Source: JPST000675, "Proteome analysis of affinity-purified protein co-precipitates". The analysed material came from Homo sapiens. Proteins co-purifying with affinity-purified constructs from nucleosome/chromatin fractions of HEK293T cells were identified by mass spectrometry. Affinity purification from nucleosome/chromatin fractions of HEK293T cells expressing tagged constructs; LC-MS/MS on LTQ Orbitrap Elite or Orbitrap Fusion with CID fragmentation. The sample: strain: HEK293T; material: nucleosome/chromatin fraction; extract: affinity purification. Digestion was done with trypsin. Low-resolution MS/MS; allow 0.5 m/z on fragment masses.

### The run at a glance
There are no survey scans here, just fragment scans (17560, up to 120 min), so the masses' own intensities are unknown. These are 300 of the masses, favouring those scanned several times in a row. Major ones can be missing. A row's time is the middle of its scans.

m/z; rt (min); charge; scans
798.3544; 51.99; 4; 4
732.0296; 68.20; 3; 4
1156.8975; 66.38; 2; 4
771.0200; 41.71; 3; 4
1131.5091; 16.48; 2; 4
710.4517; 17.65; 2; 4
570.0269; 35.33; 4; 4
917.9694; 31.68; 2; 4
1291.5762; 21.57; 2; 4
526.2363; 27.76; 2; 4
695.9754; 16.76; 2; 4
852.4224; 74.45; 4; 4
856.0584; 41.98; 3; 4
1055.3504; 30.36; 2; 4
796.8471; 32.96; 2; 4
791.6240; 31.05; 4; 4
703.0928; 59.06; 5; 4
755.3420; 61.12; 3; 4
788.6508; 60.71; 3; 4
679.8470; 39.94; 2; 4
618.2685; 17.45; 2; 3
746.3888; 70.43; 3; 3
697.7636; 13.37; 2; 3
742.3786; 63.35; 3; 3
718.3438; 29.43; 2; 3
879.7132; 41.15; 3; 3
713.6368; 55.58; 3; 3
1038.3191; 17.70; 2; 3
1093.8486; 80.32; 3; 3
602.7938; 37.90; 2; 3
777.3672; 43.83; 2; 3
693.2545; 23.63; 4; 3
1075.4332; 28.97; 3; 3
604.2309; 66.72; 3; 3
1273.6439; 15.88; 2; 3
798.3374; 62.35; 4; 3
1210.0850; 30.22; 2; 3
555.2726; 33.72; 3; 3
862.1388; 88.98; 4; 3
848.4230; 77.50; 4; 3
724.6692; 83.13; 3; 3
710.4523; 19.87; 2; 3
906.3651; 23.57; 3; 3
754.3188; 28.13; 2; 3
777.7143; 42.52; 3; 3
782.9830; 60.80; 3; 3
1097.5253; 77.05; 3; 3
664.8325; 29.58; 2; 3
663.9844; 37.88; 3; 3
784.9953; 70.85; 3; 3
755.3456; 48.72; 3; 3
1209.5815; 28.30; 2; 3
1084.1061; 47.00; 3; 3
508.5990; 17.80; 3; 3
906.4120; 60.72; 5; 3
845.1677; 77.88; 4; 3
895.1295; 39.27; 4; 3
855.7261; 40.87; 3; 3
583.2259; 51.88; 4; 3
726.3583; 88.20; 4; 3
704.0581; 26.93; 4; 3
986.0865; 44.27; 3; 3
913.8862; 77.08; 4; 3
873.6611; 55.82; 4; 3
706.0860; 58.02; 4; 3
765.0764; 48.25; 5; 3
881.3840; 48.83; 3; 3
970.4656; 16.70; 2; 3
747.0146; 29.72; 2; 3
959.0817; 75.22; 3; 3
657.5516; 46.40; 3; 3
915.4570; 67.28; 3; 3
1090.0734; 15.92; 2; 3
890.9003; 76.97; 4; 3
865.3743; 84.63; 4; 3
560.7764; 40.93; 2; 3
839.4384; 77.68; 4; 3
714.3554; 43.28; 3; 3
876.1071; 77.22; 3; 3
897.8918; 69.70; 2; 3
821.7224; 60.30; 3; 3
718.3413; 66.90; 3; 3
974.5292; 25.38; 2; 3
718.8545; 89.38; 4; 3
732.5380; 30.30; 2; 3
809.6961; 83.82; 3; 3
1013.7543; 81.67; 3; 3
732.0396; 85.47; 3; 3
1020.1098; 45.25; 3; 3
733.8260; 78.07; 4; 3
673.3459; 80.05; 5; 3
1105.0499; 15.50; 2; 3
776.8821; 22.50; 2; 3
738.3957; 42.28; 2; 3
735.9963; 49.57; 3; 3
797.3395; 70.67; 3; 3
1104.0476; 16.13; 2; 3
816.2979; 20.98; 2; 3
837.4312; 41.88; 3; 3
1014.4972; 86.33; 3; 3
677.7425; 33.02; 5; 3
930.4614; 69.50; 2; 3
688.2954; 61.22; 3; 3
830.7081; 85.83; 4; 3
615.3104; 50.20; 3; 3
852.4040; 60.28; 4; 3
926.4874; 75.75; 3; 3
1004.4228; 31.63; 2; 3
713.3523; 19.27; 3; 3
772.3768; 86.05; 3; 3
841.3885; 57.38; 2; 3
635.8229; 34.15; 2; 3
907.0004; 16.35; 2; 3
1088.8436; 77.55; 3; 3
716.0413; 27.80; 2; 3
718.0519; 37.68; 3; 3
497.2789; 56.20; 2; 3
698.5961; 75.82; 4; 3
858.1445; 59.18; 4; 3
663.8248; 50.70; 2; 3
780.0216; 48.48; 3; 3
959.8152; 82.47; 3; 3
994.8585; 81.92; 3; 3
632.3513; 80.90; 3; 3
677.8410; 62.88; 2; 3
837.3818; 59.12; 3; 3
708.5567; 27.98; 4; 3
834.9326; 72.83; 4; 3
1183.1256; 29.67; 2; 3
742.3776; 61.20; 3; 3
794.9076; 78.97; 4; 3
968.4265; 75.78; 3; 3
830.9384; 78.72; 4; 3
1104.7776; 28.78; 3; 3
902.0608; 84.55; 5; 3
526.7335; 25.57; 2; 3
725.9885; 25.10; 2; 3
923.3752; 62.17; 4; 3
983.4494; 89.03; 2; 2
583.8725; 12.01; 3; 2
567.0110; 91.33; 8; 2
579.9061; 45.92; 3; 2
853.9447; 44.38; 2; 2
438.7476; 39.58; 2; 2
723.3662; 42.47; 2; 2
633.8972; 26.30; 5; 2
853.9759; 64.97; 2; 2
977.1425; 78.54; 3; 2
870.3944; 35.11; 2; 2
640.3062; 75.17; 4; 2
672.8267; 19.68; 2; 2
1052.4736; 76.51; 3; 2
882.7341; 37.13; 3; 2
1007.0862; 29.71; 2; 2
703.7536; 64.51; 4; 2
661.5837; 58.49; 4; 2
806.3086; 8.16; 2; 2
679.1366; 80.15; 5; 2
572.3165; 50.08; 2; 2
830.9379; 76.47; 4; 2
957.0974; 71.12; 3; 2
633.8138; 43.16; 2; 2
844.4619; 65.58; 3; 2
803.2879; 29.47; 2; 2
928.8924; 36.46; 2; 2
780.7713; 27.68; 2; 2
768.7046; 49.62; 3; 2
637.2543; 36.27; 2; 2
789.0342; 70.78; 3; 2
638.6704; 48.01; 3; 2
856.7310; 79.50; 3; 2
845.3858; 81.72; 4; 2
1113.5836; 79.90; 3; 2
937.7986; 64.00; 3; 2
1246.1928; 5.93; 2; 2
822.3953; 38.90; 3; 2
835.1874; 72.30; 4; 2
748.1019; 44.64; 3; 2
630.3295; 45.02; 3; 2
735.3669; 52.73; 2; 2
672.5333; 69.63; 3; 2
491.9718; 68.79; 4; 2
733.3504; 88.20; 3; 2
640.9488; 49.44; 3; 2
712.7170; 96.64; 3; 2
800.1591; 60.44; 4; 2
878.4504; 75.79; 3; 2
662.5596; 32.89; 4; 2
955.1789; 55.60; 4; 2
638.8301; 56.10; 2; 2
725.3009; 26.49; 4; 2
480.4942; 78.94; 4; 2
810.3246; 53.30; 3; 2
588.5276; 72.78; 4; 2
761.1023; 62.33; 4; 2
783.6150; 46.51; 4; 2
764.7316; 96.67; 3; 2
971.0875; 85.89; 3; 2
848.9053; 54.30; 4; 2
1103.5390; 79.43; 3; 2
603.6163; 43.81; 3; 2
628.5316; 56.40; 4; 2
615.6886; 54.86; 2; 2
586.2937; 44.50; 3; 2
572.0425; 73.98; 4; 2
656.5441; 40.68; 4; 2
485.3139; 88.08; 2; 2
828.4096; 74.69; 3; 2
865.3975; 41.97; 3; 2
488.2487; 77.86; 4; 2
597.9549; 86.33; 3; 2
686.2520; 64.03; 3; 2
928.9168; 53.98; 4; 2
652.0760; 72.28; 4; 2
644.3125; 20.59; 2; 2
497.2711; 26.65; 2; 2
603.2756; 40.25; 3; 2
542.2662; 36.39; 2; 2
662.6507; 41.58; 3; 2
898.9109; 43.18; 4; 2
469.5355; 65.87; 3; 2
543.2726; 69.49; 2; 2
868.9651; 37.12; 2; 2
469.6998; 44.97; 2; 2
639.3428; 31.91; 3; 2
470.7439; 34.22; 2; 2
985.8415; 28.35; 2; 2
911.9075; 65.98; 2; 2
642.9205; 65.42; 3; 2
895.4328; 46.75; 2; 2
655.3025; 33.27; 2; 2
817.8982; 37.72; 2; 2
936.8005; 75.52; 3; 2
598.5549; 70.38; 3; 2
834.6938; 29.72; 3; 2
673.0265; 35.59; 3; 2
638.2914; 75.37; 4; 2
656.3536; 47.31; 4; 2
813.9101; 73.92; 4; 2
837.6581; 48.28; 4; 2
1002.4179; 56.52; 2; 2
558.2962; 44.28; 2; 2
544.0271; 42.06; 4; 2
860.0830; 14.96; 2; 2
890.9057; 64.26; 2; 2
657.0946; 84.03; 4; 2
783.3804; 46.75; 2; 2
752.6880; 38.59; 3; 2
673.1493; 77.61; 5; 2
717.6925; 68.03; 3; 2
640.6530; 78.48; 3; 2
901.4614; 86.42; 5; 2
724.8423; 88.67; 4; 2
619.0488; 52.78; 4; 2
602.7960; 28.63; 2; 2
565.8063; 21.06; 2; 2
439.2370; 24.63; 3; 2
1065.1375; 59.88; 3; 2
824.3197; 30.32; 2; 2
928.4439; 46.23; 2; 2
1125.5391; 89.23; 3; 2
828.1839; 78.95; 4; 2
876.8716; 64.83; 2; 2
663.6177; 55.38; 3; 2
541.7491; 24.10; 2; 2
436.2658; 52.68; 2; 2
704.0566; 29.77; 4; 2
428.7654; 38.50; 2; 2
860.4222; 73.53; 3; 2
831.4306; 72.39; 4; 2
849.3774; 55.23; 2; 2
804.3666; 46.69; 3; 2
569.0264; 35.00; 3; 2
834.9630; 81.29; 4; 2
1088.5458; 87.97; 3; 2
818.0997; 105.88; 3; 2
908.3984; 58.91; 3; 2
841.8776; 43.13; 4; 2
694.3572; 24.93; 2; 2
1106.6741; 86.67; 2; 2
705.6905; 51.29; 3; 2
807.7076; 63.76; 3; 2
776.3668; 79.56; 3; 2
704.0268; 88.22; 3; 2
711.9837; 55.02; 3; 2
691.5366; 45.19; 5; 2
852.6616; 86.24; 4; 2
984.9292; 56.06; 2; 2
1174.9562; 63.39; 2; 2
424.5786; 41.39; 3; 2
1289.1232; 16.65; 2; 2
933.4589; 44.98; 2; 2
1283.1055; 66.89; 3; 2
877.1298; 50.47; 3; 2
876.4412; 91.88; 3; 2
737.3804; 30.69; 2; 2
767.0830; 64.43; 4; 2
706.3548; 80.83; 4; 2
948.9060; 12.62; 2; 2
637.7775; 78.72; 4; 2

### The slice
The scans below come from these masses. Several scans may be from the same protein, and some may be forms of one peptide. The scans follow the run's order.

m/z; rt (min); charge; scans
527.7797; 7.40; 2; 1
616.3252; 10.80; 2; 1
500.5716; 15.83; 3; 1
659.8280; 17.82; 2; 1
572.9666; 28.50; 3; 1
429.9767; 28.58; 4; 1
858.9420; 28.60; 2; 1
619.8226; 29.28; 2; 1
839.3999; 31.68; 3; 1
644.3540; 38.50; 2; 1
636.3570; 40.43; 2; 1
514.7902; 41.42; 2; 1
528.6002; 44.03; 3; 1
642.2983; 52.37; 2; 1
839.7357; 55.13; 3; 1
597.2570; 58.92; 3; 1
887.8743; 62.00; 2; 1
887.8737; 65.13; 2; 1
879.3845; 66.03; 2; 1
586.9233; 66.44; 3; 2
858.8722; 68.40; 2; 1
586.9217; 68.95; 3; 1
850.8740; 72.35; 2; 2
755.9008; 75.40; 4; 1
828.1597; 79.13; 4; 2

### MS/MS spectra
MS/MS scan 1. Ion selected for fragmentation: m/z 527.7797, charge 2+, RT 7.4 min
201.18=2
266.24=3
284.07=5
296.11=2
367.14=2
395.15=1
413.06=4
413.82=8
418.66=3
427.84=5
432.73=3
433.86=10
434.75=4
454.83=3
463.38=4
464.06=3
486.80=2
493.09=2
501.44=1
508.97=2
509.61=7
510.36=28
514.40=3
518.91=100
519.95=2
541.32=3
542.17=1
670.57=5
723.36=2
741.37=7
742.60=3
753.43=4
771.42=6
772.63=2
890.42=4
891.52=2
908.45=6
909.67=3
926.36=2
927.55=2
Shortlist:
1) EALAEKEHK (secure)
Protein: Regulation of nuclear pre-mRNA domain-containing protein 1A (RPRD1A, Q96P16)
Assignments:
284.07  y2
413.06  y3
541.32  y4
741.37  y6
427.84  y7 2+
463.38  y8 2+
201.18  b2
514.40  b5
771.42  b7
266.24  y2-H2O
723.36  y6-H2O
367.14  b4-H2O
753.43  b7-H2O
890.42  b8-H2O
518.91  precursor-H2O 2+
542.17  y4 M+1

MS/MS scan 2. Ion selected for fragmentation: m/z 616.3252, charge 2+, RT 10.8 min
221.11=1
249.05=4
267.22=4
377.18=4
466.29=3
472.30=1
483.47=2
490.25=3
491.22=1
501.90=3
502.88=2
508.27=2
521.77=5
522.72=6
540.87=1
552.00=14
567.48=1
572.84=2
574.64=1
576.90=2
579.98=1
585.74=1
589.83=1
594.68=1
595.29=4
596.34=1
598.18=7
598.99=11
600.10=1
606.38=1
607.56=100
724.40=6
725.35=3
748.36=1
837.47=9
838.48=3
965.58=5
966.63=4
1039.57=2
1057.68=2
Shortlist:
1) EHKLEEYKR (secure)
Protein: Regulation of nuclear pre-mRNA domain-containing protein 1A (RPRD1A, Q96P16)
Assignments:
466.29  y3
595.29  y4
724.40  y5
837.47  y6
965.58  y7
483.47  y7 2+
552.00  y8 2+
267.22  b2
508.27  b4
249.05  b2-H2O
377.18  b3-H2O
490.25  b4-H2O
1039.57  b8-H2O
607.56  precursor-H2O 2+
596.34  y4 M+1
725.35  y5 M+1
838.48  y6 M+1

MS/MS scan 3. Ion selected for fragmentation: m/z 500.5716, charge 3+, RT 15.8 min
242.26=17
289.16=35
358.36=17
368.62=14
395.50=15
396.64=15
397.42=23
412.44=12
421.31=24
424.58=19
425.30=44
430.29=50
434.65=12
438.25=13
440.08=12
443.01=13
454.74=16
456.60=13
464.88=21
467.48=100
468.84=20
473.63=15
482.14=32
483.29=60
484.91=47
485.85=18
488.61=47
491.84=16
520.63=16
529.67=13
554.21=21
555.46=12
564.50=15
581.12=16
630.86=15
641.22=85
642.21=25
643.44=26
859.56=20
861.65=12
Shortlist:
1) LKASENSESEYSR (secure)
Protein: Putative RNA polymerase II subunit B1 CTD phosphatase RPAP2 (RPAP2, Q8IXW5)
Assignments:
425.30  y3
554.21  y4
641.22  y5
242.26  b2
643.44  b6
859.56  b8
430.29  b8 2+
464.88  b9-H2O 2+
642.21  y5 M+1

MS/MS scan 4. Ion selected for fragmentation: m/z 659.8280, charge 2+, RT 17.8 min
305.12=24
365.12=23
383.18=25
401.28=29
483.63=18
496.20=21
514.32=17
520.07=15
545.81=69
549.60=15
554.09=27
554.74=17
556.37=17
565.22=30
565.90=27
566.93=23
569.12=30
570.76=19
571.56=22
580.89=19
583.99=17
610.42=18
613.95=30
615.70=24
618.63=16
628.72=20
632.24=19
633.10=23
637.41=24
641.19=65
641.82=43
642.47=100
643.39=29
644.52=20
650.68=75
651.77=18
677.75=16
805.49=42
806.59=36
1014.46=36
Shortlist:
1) (pyro)-QTSTLKQEDASK (secure)
Protein: Putative RNA polymerase II subunit B1 CTD phosphatase RPAP2 (RPAP2, Q8IXW5)
Assignments:
305.12  y3
805.49  y7
554.09  y10 2+
401.28  b4
514.32  b5
642.47  b6
1014.46  b9
383.18  b4-H2O
496.20  b5-H2O
650.68  precursor-H2O 2+
643.39  b6 M+1

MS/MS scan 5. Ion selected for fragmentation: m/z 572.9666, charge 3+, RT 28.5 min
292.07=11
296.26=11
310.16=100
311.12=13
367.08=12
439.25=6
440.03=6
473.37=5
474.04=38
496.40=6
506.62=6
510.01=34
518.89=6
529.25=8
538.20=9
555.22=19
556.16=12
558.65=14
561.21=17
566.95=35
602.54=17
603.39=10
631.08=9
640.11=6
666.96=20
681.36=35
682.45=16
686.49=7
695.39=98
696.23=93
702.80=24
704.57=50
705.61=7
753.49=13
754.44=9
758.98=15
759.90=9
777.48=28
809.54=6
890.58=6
Shortlist:
1) EALAEKEHKLEEYK (secure)
Protein: Regulation of nuclear pre-mRNA domain-containing protein 1A (RPRD1A, Q96P16)
Assignments:
310.16  y2
439.25  y3
681.36  y5
809.54  y6
474.04  y7 2+
538.20  y8 2+
602.54  y9 2+
666.96  y10 2+
702.80  y11 2+
758.98  y12 2+
506.62  y12 3+
518.89  b9 2+
640.11  b11 2+
704.57  b12 2+
292.07  y2-H2O
296.26  b3-H2O
367.08  b4-H2O
890.58  b8-H2O
510.01  b9-H2O 2+
631.08  b11-H2O 2+
695.39  b12-H2O 2+
682.45  y5 M+1

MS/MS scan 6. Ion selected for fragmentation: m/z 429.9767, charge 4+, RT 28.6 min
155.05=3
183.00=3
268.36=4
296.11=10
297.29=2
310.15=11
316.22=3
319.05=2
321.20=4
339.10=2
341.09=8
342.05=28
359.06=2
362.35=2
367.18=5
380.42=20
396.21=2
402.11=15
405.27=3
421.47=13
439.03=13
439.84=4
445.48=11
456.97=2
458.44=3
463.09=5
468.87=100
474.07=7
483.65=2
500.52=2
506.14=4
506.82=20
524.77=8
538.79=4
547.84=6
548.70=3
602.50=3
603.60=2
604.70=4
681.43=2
Same neutral mass as scan 5, at another charge and at about the same time. Shared peaks include that scan's y2, y5 and y9 2+.
Shortlist:
1) EALAEKEHKLEEYK (secure)
Protein: Regulation of nuclear pre-mRNA domain-containing protein 1A (RPRD1A, Q96P16)
Assignments:
310.15  y2
681.43  y5
341.09  y5 2+
405.27  y6 2+
602.50  y9 2+
402.11  y9 3+
468.87  y11 3+
183.00  b2-H2O
296.11  b3-H2O
367.18  b4-H2O
439.03  y3 or y10-H2O 3+

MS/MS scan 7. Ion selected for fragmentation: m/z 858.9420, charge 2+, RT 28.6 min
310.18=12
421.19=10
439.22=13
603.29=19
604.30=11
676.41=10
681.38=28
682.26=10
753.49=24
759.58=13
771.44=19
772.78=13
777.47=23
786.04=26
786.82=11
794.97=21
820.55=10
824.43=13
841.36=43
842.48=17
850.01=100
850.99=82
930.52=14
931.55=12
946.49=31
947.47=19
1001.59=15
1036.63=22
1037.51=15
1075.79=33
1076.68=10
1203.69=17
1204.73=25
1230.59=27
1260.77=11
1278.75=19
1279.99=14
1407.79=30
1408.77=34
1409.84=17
The same neutral mass as scan 5, in a different charge state and at about the same time. The peaks in common include that scan's y2, y3 and y5.
Shortlist:
1) EALAEKEHKLEEYK (secure)
Protein: Regulation of nuclear pre-mRNA domain-containing protein 1A (RPRD1A, Q96P16)
Assignments:
310.18  y2
439.22  y3
681.38  y5
946.49  y7
1075.79  y8
1203.69  y9
771.44  b7
1036.63  b9
1278.75  b11
1407.79  b12
421.19  y3-H2O
753.49  b7-H2O
1260.77  b11-H2O
850.01  precursor-H2O 2+
682.26  y5 M+1
947.47  y7 M+1
1037.51  b9 M+1
1076.68  y8 M+1

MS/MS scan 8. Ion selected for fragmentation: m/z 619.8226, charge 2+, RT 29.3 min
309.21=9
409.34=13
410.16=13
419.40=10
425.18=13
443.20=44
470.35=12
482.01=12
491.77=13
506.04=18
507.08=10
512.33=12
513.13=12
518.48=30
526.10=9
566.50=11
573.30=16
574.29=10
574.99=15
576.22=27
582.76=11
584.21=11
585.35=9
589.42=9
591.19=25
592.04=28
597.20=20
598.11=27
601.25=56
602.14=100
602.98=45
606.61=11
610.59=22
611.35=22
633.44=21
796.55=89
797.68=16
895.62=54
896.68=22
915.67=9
Shortlist:
1) TNKVYDITER (secure)
Protein: Putative RNA polymerase II subunit B1 CTD phosphatase RPAP2 (RPAP2, Q8IXW5)
Assignments:
518.48  y4
633.44  y5
796.55  y6
895.62  y7
606.61  b5
589.42  b5-NH3
797.68  y6 M+1
896.68  y7 M+1

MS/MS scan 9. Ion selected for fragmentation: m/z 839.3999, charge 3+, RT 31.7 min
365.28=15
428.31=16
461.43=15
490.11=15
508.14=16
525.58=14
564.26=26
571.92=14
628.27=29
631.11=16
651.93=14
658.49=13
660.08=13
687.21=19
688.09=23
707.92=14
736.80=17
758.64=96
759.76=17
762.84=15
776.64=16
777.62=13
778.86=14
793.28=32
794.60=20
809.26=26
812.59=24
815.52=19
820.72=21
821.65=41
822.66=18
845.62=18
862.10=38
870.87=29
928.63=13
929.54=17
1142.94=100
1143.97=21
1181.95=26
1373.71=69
Shortlist:
1) RDGEAQEAASETQPLSSPPTAASSK picked at isotope +1 (favoured)
Protein: Calcineurin-binding protein cabin-1 (CABIN1, Q9Y6J0), if the peptide is right
Assignments:
564.26  y6
758.64  y8
845.62  y9
1142.94  y12
571.92  y12 2+
794.60  y16 2+
928.63  b9
1373.71  b13
759.76  y8 M+1
1143.97  y12 M+1

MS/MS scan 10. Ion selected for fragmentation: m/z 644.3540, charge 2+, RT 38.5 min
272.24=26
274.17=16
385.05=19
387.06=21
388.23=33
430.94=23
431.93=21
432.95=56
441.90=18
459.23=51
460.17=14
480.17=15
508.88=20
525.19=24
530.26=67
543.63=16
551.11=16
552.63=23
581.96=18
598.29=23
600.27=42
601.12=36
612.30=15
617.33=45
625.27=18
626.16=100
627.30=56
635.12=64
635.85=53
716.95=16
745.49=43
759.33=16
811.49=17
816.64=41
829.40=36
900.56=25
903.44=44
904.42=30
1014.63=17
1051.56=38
Shortlist:
1) SAILSAQSAANVR (secure)
Protein: Calcineurin-binding protein cabin-1 (CABIN1, Q9Y6J0)
Assignments:
274.17  y2
388.23  y3
459.23  y4
530.26  y5
617.33  y6
745.49  y7
903.44  y9
508.88  y10 2+
272.24  b3
829.40  b9
900.56  b10
1014.63  b11
811.49  b9-H2O
635.12  precursor-H2O 2+
460.17  y4 M+1
904.42  y9 M+1

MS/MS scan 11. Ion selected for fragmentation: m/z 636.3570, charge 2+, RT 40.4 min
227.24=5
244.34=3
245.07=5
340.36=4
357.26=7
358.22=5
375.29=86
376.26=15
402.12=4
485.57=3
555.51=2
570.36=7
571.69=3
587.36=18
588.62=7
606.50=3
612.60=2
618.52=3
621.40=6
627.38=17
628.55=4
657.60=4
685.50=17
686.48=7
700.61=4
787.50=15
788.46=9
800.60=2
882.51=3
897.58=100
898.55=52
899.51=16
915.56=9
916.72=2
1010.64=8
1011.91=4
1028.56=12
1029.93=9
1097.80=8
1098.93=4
Shortlist:
1) SRIQSLPDLSR (secure)
Protein: Regulation of nuclear pre-mRNA domain-containing protein 1A (RPRD1A, Q96P16)
Assignments:
375.29  y3
587.36  y5
700.61  y6
787.50  y7
915.56  y8
1028.56  y9
685.50  b6
897.58  b8
1097.80  b10
570.36  y5-NH3
227.24  b2-NH3
340.36  b3-NH3
627.38  precursor-H2O 2+
376.26  y3 M+1
686.48  b6 M+1
788.46  y7 M+1
898.55  b8 M+1
916.72  y8 M+1
1098.93  b10 M+1

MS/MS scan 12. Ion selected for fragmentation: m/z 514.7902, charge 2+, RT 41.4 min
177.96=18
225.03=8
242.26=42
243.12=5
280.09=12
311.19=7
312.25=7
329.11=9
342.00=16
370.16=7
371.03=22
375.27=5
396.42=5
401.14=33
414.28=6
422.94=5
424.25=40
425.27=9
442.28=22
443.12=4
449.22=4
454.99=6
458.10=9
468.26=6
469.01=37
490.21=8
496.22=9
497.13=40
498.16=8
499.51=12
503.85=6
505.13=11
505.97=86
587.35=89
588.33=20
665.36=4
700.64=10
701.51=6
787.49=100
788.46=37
Relative to scan 11, this peptide measures about 243.13 Da lighter. The peaks in common include scan 11's y3, y5, y6 and y7. Shifted by that mass: scan 11's b6 to 442.28 (b4 here).
Shortlist:
1) IQSLPDLSR (secure)
Protein: Regulation of nuclear pre-mRNA domain-containing protein 1A (RPRD1A, Q96P16)
Assignments:
375.27  y3
490.21  y4
587.35  y5
700.64  y6
787.49  y7
242.26  b2
329.11  b3
442.28  b4
342.00  y6-H2O 2+
225.03  b2-NH3
311.19  b3-H2O
312.25  b3-NH3
424.25  b4-H2O
414.28  a4
505.97  precursor-H2O 2+
443.12  b4 M+1
588.33  y5 M+1
788.46  y7 M+1

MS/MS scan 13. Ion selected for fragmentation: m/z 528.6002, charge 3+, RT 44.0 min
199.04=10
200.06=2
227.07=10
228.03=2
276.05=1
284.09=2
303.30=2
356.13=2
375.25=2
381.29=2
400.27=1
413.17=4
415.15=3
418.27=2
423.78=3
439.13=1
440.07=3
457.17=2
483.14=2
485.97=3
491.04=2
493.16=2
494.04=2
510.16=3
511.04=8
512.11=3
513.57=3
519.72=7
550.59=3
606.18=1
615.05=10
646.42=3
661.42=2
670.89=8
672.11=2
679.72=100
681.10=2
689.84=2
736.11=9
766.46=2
Shortlist:
1) LLEENVEHNMISR (secure)
Protein: Probable helicase senataxin (SETX, Q7Z333)
Assignments:
550.59  y9 2+
615.05  y10 2+
679.72  y11 2+
736.11  y12 2+
227.07  b2
199.04  a2

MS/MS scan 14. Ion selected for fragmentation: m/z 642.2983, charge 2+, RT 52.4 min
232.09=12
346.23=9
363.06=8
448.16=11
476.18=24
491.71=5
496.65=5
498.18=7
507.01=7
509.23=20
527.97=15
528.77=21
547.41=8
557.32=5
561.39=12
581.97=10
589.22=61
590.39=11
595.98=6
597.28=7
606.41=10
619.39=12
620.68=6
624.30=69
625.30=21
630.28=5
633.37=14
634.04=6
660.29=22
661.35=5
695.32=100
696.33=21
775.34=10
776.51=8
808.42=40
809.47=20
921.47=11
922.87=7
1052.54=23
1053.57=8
Shortlist:
1) AC(cam)MLLADYNGR (secure)
Protein: Regulation of nuclear pre-mRNA domain-containing protein 1A (RPRD1A, Q96P16)
Assignments:
346.23  y3
509.23  y4
624.30  y5
695.32  y6
808.42  y7
921.47  y8
1052.54  y9
363.06  b3
476.18  b4
589.22  b5
660.29  b6
775.34  b7
448.16  a4
232.09  b2 or y2
633.37  precursor-H2O 2+
590.39  b5 M+1
625.30  y5 M+1
661.35  b6 M+1
696.33  y6 M+1
809.47  y7 M+1
1053.57  y9 M+1

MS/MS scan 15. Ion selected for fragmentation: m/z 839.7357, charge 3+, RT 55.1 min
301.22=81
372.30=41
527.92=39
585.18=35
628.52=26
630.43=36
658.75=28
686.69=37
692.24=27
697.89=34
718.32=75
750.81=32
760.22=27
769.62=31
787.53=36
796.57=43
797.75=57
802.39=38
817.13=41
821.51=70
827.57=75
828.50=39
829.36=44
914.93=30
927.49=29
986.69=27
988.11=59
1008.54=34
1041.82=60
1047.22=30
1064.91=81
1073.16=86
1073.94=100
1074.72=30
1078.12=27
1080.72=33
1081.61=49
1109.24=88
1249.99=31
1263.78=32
Shortlist:
1) EEMSQLTGQNSGDVN(deam)VEINVAPGK (outside chance)
2) EEMSQLTGQNSGDVNVEIN(deam)VAPGK (outside chance)
3) EEMSQLTGQNSGDVNVEINVAPGK picked at isotope +1 (outside chance)
Protein: Keratin, type I cytoskeletal 9 (KRT9, P35527) (or a close relative), a common contaminant, if the peptide is right
Assignments, taking the likeliest candidate:
301.22  y3
372.30  y4
827.57  y8
628.52  y12 2+
821.51  y16 2+
1064.91  y21 2+
718.32  b6
796.57  b15 2+
1073.94  b20 2+
1109.24  b21 2+
802.39  b7-NH3
787.53  b15-H2O 2+
828.50  y8 M+1

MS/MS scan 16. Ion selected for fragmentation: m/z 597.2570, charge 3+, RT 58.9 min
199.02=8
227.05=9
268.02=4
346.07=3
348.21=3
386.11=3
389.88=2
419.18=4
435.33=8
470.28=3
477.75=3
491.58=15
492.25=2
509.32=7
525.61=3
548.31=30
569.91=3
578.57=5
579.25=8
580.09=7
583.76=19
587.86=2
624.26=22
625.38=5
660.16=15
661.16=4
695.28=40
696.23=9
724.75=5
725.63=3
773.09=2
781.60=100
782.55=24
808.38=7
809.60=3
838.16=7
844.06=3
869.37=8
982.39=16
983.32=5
Against scan 14, the neutral mass is about 506.17 Da heavier. Shared peaks include that scan's y3, y4, y5 and y6. Moved by the same mass: that scan's b3 to 869.37 (b7 here), b4 to 982.39 (b8 here).
Shortlist:
1) M(ox)VEDAC(cam)M(ox)LLADYNGR (secure)
Protein: Regulation of nuclear pre-mRNA domain-containing protein 1A (RPRD1A, Q96P16)
Assignments:
346.07  y3
509.32  y4
624.26  y5
695.28  y6
869.37  b7
435.33  b7 2+
982.39  b8
491.58  b8 2+
548.31  b9 2+
583.76  b10 2+
625.38  y5 M+1
696.23  y6 M+1
983.32  b8 M+1

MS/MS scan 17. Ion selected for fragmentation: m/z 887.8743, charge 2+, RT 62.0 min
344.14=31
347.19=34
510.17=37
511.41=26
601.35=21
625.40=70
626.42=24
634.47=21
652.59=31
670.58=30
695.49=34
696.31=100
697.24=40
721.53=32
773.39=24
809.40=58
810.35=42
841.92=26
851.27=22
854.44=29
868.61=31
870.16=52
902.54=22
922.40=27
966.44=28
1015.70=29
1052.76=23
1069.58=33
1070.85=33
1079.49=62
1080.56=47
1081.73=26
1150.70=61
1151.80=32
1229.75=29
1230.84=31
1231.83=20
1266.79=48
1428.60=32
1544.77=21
Shortlist:
1) MVEDAC(cam)M(ox)LLADYN(deam)GR (probable)
Protein: Regulation of nuclear pre-mRNA domain-containing protein 1A (RPRD1A, Q96P16)
Assignments:
347.19  y3
510.17  y4
625.40  y5
696.31  y6
809.40  y7
922.40  y8
1069.58  y9
1544.77  y13
966.44  b8
1079.49  b9
1428.60  b12
626.42  y5 M+1
697.24  y6 M+1
1080.56  b9 M+1

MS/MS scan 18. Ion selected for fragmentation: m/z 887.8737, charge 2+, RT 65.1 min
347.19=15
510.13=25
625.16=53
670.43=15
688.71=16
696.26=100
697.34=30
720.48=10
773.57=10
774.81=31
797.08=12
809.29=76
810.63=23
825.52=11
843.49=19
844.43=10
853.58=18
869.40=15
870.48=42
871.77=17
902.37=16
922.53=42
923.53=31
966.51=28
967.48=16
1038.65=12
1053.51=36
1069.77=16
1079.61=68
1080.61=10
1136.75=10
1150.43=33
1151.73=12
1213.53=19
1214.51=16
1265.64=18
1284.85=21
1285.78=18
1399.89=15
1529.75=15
Same precursor as scan 17, but 3 min later. A modification may sit on another residue here, which would move the fragments between the two sites. The peaks in common include that scan's b8, b9, y3, y4, y5, y6, y7 and y8.
Shortlist:
1) M(ox)VEDAC(cam)MLLADYN(deam)GR (probable)
Protein: Regulation of nuclear pre-mRNA domain-containing protein 1A (RPRD1A, Q96P16)
Assignments:
347.19  y3
510.13  y4
625.16  y5
696.26  y6
809.29  y7
922.53  y8
1053.51  y9
1213.53  y10
966.51  b8
1079.61  b9
1150.43  b10
1265.64  b11
697.34  y6 M+1
923.53  y8 M+1
967.48  b8 M+1
1080.61  b9 M+1
1214.51  y10 M+1

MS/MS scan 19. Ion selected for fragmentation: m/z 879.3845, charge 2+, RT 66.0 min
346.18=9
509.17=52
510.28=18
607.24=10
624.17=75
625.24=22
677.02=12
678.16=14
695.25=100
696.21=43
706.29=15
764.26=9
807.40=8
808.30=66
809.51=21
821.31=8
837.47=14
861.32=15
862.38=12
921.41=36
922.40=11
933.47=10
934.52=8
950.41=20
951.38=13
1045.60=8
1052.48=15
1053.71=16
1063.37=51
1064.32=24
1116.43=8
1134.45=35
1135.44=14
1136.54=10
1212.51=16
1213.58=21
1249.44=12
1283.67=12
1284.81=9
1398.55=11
Relative to scan 16, the neutral mass is about 31.99 Da lighter. Recurring here: scan 16's y3, y4, y5 and y6. Shifted by that mass: scan 16's b8 to 950.41.
Shortlist:
1) MVEDAC(cam)MLLADYNGR (secure)
Protein: Regulation of nuclear pre-mRNA domain-containing protein 1A (RPRD1A, Q96P16)
Assignments:
346.18  y3
509.17  y4
624.17  y5
695.25  y6
808.30  y7
921.41  y8
1052.48  y9
1212.51  y10
1283.67  y11
1398.55  y12
764.26  y13 2+
706.29  b6
950.41  b8
1063.37  b9
1134.45  b10
1249.44  b11
1116.43  b10-H2O
607.24  y5-NH3 or y10 2+
678.16  a6 or y6-NH3
510.28  y4 M+1
625.24  y5 M+1
696.21  y6 M+1
922.40  y8 M+1
951.38  b8 M+1
1064.32  b9 M+1
1135.44  b10 M+1
1284.81  y11 M+1

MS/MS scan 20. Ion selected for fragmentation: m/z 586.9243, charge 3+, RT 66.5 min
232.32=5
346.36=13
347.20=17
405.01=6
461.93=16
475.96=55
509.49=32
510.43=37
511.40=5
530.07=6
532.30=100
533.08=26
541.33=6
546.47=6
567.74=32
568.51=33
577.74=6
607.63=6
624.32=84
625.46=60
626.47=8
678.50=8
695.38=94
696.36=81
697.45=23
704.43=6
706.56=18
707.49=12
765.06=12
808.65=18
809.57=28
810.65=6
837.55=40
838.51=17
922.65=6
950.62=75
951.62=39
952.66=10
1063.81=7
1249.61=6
Against scan 19, this peptide measures about 1.00 Da heavier. Recurring here: scan 19's b6, b8, b9 and b11.
Shortlist:
1) MVEDAC(cam)MLLADYN(deam)GR (probable)
Protein: Regulation of nuclear pre-mRNA domain-containing protein 1A (RPRD1A, Q96P16)
Assignments:
232.32  y2
347.20  y3
510.43  y4
809.57  y7
922.65  y8
461.93  y8 2+
607.63  y10 2+
546.47  b5
706.56  b6
837.55  b7
950.62  b8
475.96  b8 2+
1063.81  b9
532.30  b9 2+
567.74  b10 2+
1249.61  b11
678.50  y6-H2O or a6
511.40  y4 M+1
810.65  y7 M+1
838.51  b7 M+1
951.62  b8 M+1

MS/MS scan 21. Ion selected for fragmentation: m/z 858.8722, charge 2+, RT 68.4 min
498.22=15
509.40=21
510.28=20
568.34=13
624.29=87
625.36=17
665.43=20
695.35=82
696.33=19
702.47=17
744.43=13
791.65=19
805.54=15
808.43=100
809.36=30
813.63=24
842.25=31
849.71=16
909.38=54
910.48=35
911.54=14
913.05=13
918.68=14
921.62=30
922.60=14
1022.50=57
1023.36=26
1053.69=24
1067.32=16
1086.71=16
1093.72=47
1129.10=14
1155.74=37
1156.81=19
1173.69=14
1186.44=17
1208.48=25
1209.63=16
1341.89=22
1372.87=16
Relative to scan 16, the neutral mass is about 73.02 Da lighter. The peaks in common include scan 16's y4, y5 and y6. Shifted by that mass: that scan's b8 to 909.38.
Shortlist:
1) M(ox)VEDACMLLADYNGR (secure)
Protein: Regulation of nuclear pre-mRNA domain-containing protein 1A (RPRD1A, Q96P16)
Assignments:
509.40  y4
624.29  y5
695.35  y6
808.43  y7
921.62  y8
1155.74  y10
1341.89  y12
665.43  b6
909.38  b8
1022.50  b9
1093.72  b10
1208.48  b11
625.36  y5 M+1
696.33  y6 M+1
809.36  y7 M+1
910.48  b8 M+1
922.60  y8 M+1
1023.36  b9 M+1
1156.81  y10 M+1
1209.63  b11 M+1

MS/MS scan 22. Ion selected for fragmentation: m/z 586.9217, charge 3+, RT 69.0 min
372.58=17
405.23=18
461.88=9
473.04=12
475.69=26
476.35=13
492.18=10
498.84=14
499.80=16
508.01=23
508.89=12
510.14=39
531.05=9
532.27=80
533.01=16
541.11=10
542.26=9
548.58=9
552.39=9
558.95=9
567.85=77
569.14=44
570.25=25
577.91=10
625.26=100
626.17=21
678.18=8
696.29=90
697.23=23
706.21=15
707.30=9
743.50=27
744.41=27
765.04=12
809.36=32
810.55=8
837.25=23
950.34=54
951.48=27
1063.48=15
The same precursor as scan 20, but 2 min later. The peaks in common include scan 20's b8, b8 2+, b9, b9 2+, b10 2+, y4, y7 and y8 2+.
Shortlist:
1) MVEDAC(cam)MLLADYN(deam)GR (probable)
Protein: Regulation of nuclear pre-mRNA domain-containing protein 1A (RPRD1A, Q96P16)
Assignments:
510.14  y4
625.26  y5
696.29  y6
809.36  y7
405.23  y7 2+
461.88  y8 2+
765.04  y13 2+
706.21  b6
837.25  b7
950.34  b8
475.69  b8 2+
1063.48  b9
532.27  b9 2+
567.85  b10 2+
492.18  y4-H2O
558.95  b10-H2O 2+
678.18  a6 or y6-H2O
626.17  y5 M+1
697.23  y6 M+1
810.55  y7 M+1
951.48  b8 M+1

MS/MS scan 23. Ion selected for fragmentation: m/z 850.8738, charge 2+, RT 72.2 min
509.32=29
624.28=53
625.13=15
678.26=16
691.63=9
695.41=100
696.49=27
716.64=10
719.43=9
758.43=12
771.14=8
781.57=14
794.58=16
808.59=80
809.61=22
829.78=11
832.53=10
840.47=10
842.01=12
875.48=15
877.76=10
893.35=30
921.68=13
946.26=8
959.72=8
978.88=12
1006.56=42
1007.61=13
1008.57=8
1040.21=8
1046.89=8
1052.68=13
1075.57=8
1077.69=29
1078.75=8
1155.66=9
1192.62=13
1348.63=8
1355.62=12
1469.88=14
Against scan 19, this peptide measures about 57.02 Da lighter. Recurring here: that scan's y4, y5, y6, y7, y8 and y9. Moved by the same mass: scan 19's b8 to 893.35, b9 to 1006.56, b10 to 1077.69, b11 to 1192.62, y10 to 1155.66.
Shortlist:
1) MVEDACMLLADYNGR (secure)
Protein: Regulation of nuclear pre-mRNA domain-containing protein 1A (RPRD1A, Q96P16)
Assignments:
509.32  y4
624.28  y5
695.41  y6
808.59  y7
921.68  y8
1052.68  y9
1155.66  y10
893.35  b8
1006.56  b9
1077.69  b10
1192.62  b11
1355.62  b12
1469.88  b13
875.48  b8-H2O
842.01  precursor-H2O 2+
625.13  y5 M+1
696.49  y6 M+1
809.61  y7 M+1
1007.61  b9 M+1
1078.75  b10 M+1

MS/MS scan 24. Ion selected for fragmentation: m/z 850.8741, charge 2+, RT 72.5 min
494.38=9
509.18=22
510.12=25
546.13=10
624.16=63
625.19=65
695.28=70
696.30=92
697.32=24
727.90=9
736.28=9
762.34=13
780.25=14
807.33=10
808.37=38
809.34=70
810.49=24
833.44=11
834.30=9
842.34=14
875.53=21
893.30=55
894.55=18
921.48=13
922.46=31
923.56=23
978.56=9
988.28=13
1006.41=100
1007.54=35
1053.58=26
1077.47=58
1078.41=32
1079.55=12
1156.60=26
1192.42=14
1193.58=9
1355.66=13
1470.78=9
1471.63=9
The same precursor as scan 23 and at about the same time. Shared peaks include scan 23's b10, b11, b12, y4, y5, y6, y7 and y8.
Shortlist:
1) MVEDACMLLADYNGR (secure)
Protein: Regulation of nuclear pre-mRNA domain-containing protein 1A (RPRD1A, Q96P16)
Assignments:
509.18  y4
624.16  y5
695.28  y6
808.37  y7
921.48  y8
736.28  y13 2+
546.13  b5
780.25  b7
893.30  b8
1006.41  b9
1077.47  b10
1192.42  b11
1355.66  b12
1007.54  b9 M+1
1078.41  b10 M+1
1193.58  b11 M+1

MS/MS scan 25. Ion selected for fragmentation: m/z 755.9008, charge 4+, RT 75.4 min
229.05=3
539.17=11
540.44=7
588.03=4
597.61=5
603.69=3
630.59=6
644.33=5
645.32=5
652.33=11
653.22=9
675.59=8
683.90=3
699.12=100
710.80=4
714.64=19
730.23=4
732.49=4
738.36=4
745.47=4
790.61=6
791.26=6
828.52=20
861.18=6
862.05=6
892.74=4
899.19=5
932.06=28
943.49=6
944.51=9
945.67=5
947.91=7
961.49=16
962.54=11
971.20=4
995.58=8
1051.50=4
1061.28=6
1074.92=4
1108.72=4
Shortlist: not identified

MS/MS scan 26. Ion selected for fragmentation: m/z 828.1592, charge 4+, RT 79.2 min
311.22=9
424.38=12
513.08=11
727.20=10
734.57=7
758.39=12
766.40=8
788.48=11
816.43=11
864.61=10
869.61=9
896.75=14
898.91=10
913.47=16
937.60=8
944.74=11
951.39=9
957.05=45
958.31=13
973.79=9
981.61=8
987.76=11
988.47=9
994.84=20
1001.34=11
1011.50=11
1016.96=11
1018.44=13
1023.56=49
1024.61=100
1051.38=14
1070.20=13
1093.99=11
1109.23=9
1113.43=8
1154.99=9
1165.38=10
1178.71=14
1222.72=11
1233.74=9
Shortlist:
1) IQSLPDLSRLPNVTGSHMHLPFAGDIYSED (probable)
Protein: Regulation of nuclear pre-mRNA domain-containing protein 1A (RPRD1A, Q96P16)
Assignments:
513.08  y4
1113.43  y10
816.43  y14 2+
988.47  y18 2+
1093.99  y20 2+
957.05  y26 3+
994.84  y27 3+
1023.56  y28 3+
987.76  b27 3+
311.22  b3-H2O
424.38  b4-H2O
981.61  b27-H2O 3+

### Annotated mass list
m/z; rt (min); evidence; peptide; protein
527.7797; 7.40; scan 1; EALAEKEHK; RPRD1A
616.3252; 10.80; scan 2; EHKLEEYKR; RPRD1A
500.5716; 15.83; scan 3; LKASENSESEYSR; RPAP2
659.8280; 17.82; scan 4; (pyro)-QTSTLKQEDASK; RPAP2
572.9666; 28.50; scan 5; EALAEKEHKLEEYK; RPRD1A
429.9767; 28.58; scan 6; EALAEKEHKLEEYK; RPRD1A
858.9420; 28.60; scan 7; EALAEKEHKLEEYK; RPRD1A
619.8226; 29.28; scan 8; TNKVYDITER; RPAP2
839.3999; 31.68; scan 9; RDGEAQEAASETQPLSSPPTAASSK picked at isotope +1 (uncertain); CABIN1, if the peptide is right
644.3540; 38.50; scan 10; SAILSAQSAANVR; CABIN1
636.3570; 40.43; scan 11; SRIQSLPDLSR; RPRD1A
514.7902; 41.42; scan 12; IQSLPDLSR; RPRD1A
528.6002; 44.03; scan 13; LLEENVEHNMISR; SETX
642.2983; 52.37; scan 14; AC(cam)MLLADYNGR; RPRD1A
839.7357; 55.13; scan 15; EEMSQLTGQNSGDVN(deam)VEINVAPGK (only a guess); KRT9 (or a close relative), a contaminant, if the peptide is right
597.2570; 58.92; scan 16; M(ox)VEDAC(cam)M(ox)LLADYNGR; RPRD1A
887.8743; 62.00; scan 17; MVEDAC(cam)M(ox)LLADYN(deam)GR; RPRD1A
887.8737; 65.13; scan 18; M(ox)VEDAC(cam)MLLADYN(deam)GR; RPRD1A
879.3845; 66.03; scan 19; MVEDAC(cam)MLLADYNGR; RPRD1A
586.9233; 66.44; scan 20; MVEDAC(cam)MLLADYN(deam)GR; RPRD1A
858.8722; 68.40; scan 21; M(ox)VEDACMLLADYNGR; RPRD1A
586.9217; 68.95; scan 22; MVEDAC(cam)MLLADYN(deam)GR; RPRD1A
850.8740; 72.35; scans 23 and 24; MVEDACMLLADYNGR; RPRD1A
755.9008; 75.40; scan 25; no label; -
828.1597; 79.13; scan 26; IQSLPDLSRLPNVTGSHMHLPFAGDIYSED; RPRD1A

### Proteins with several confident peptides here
- Scans 1, 2, 5, 6, 7, 11, 12, 14, 16, 17, 18, 19, 20, 21, 22, 23, 24 and 26: 8 peptides of Regulation of nuclear pre-mRNA domain-containing protein 1A (RPRD1A, Q96P16). These scans cover residues 215-229, 253-267 and 281-312 of its 312 residues.
- Scans 3, 4 and 8: 3 peptides of Putative RNA polymerase II subunit B1 CTD phosphatase RPAP2 (RPAP2, Q8IXW5). These scans cover residues 28-39, 123-132 and 309-321 of its 612 residues.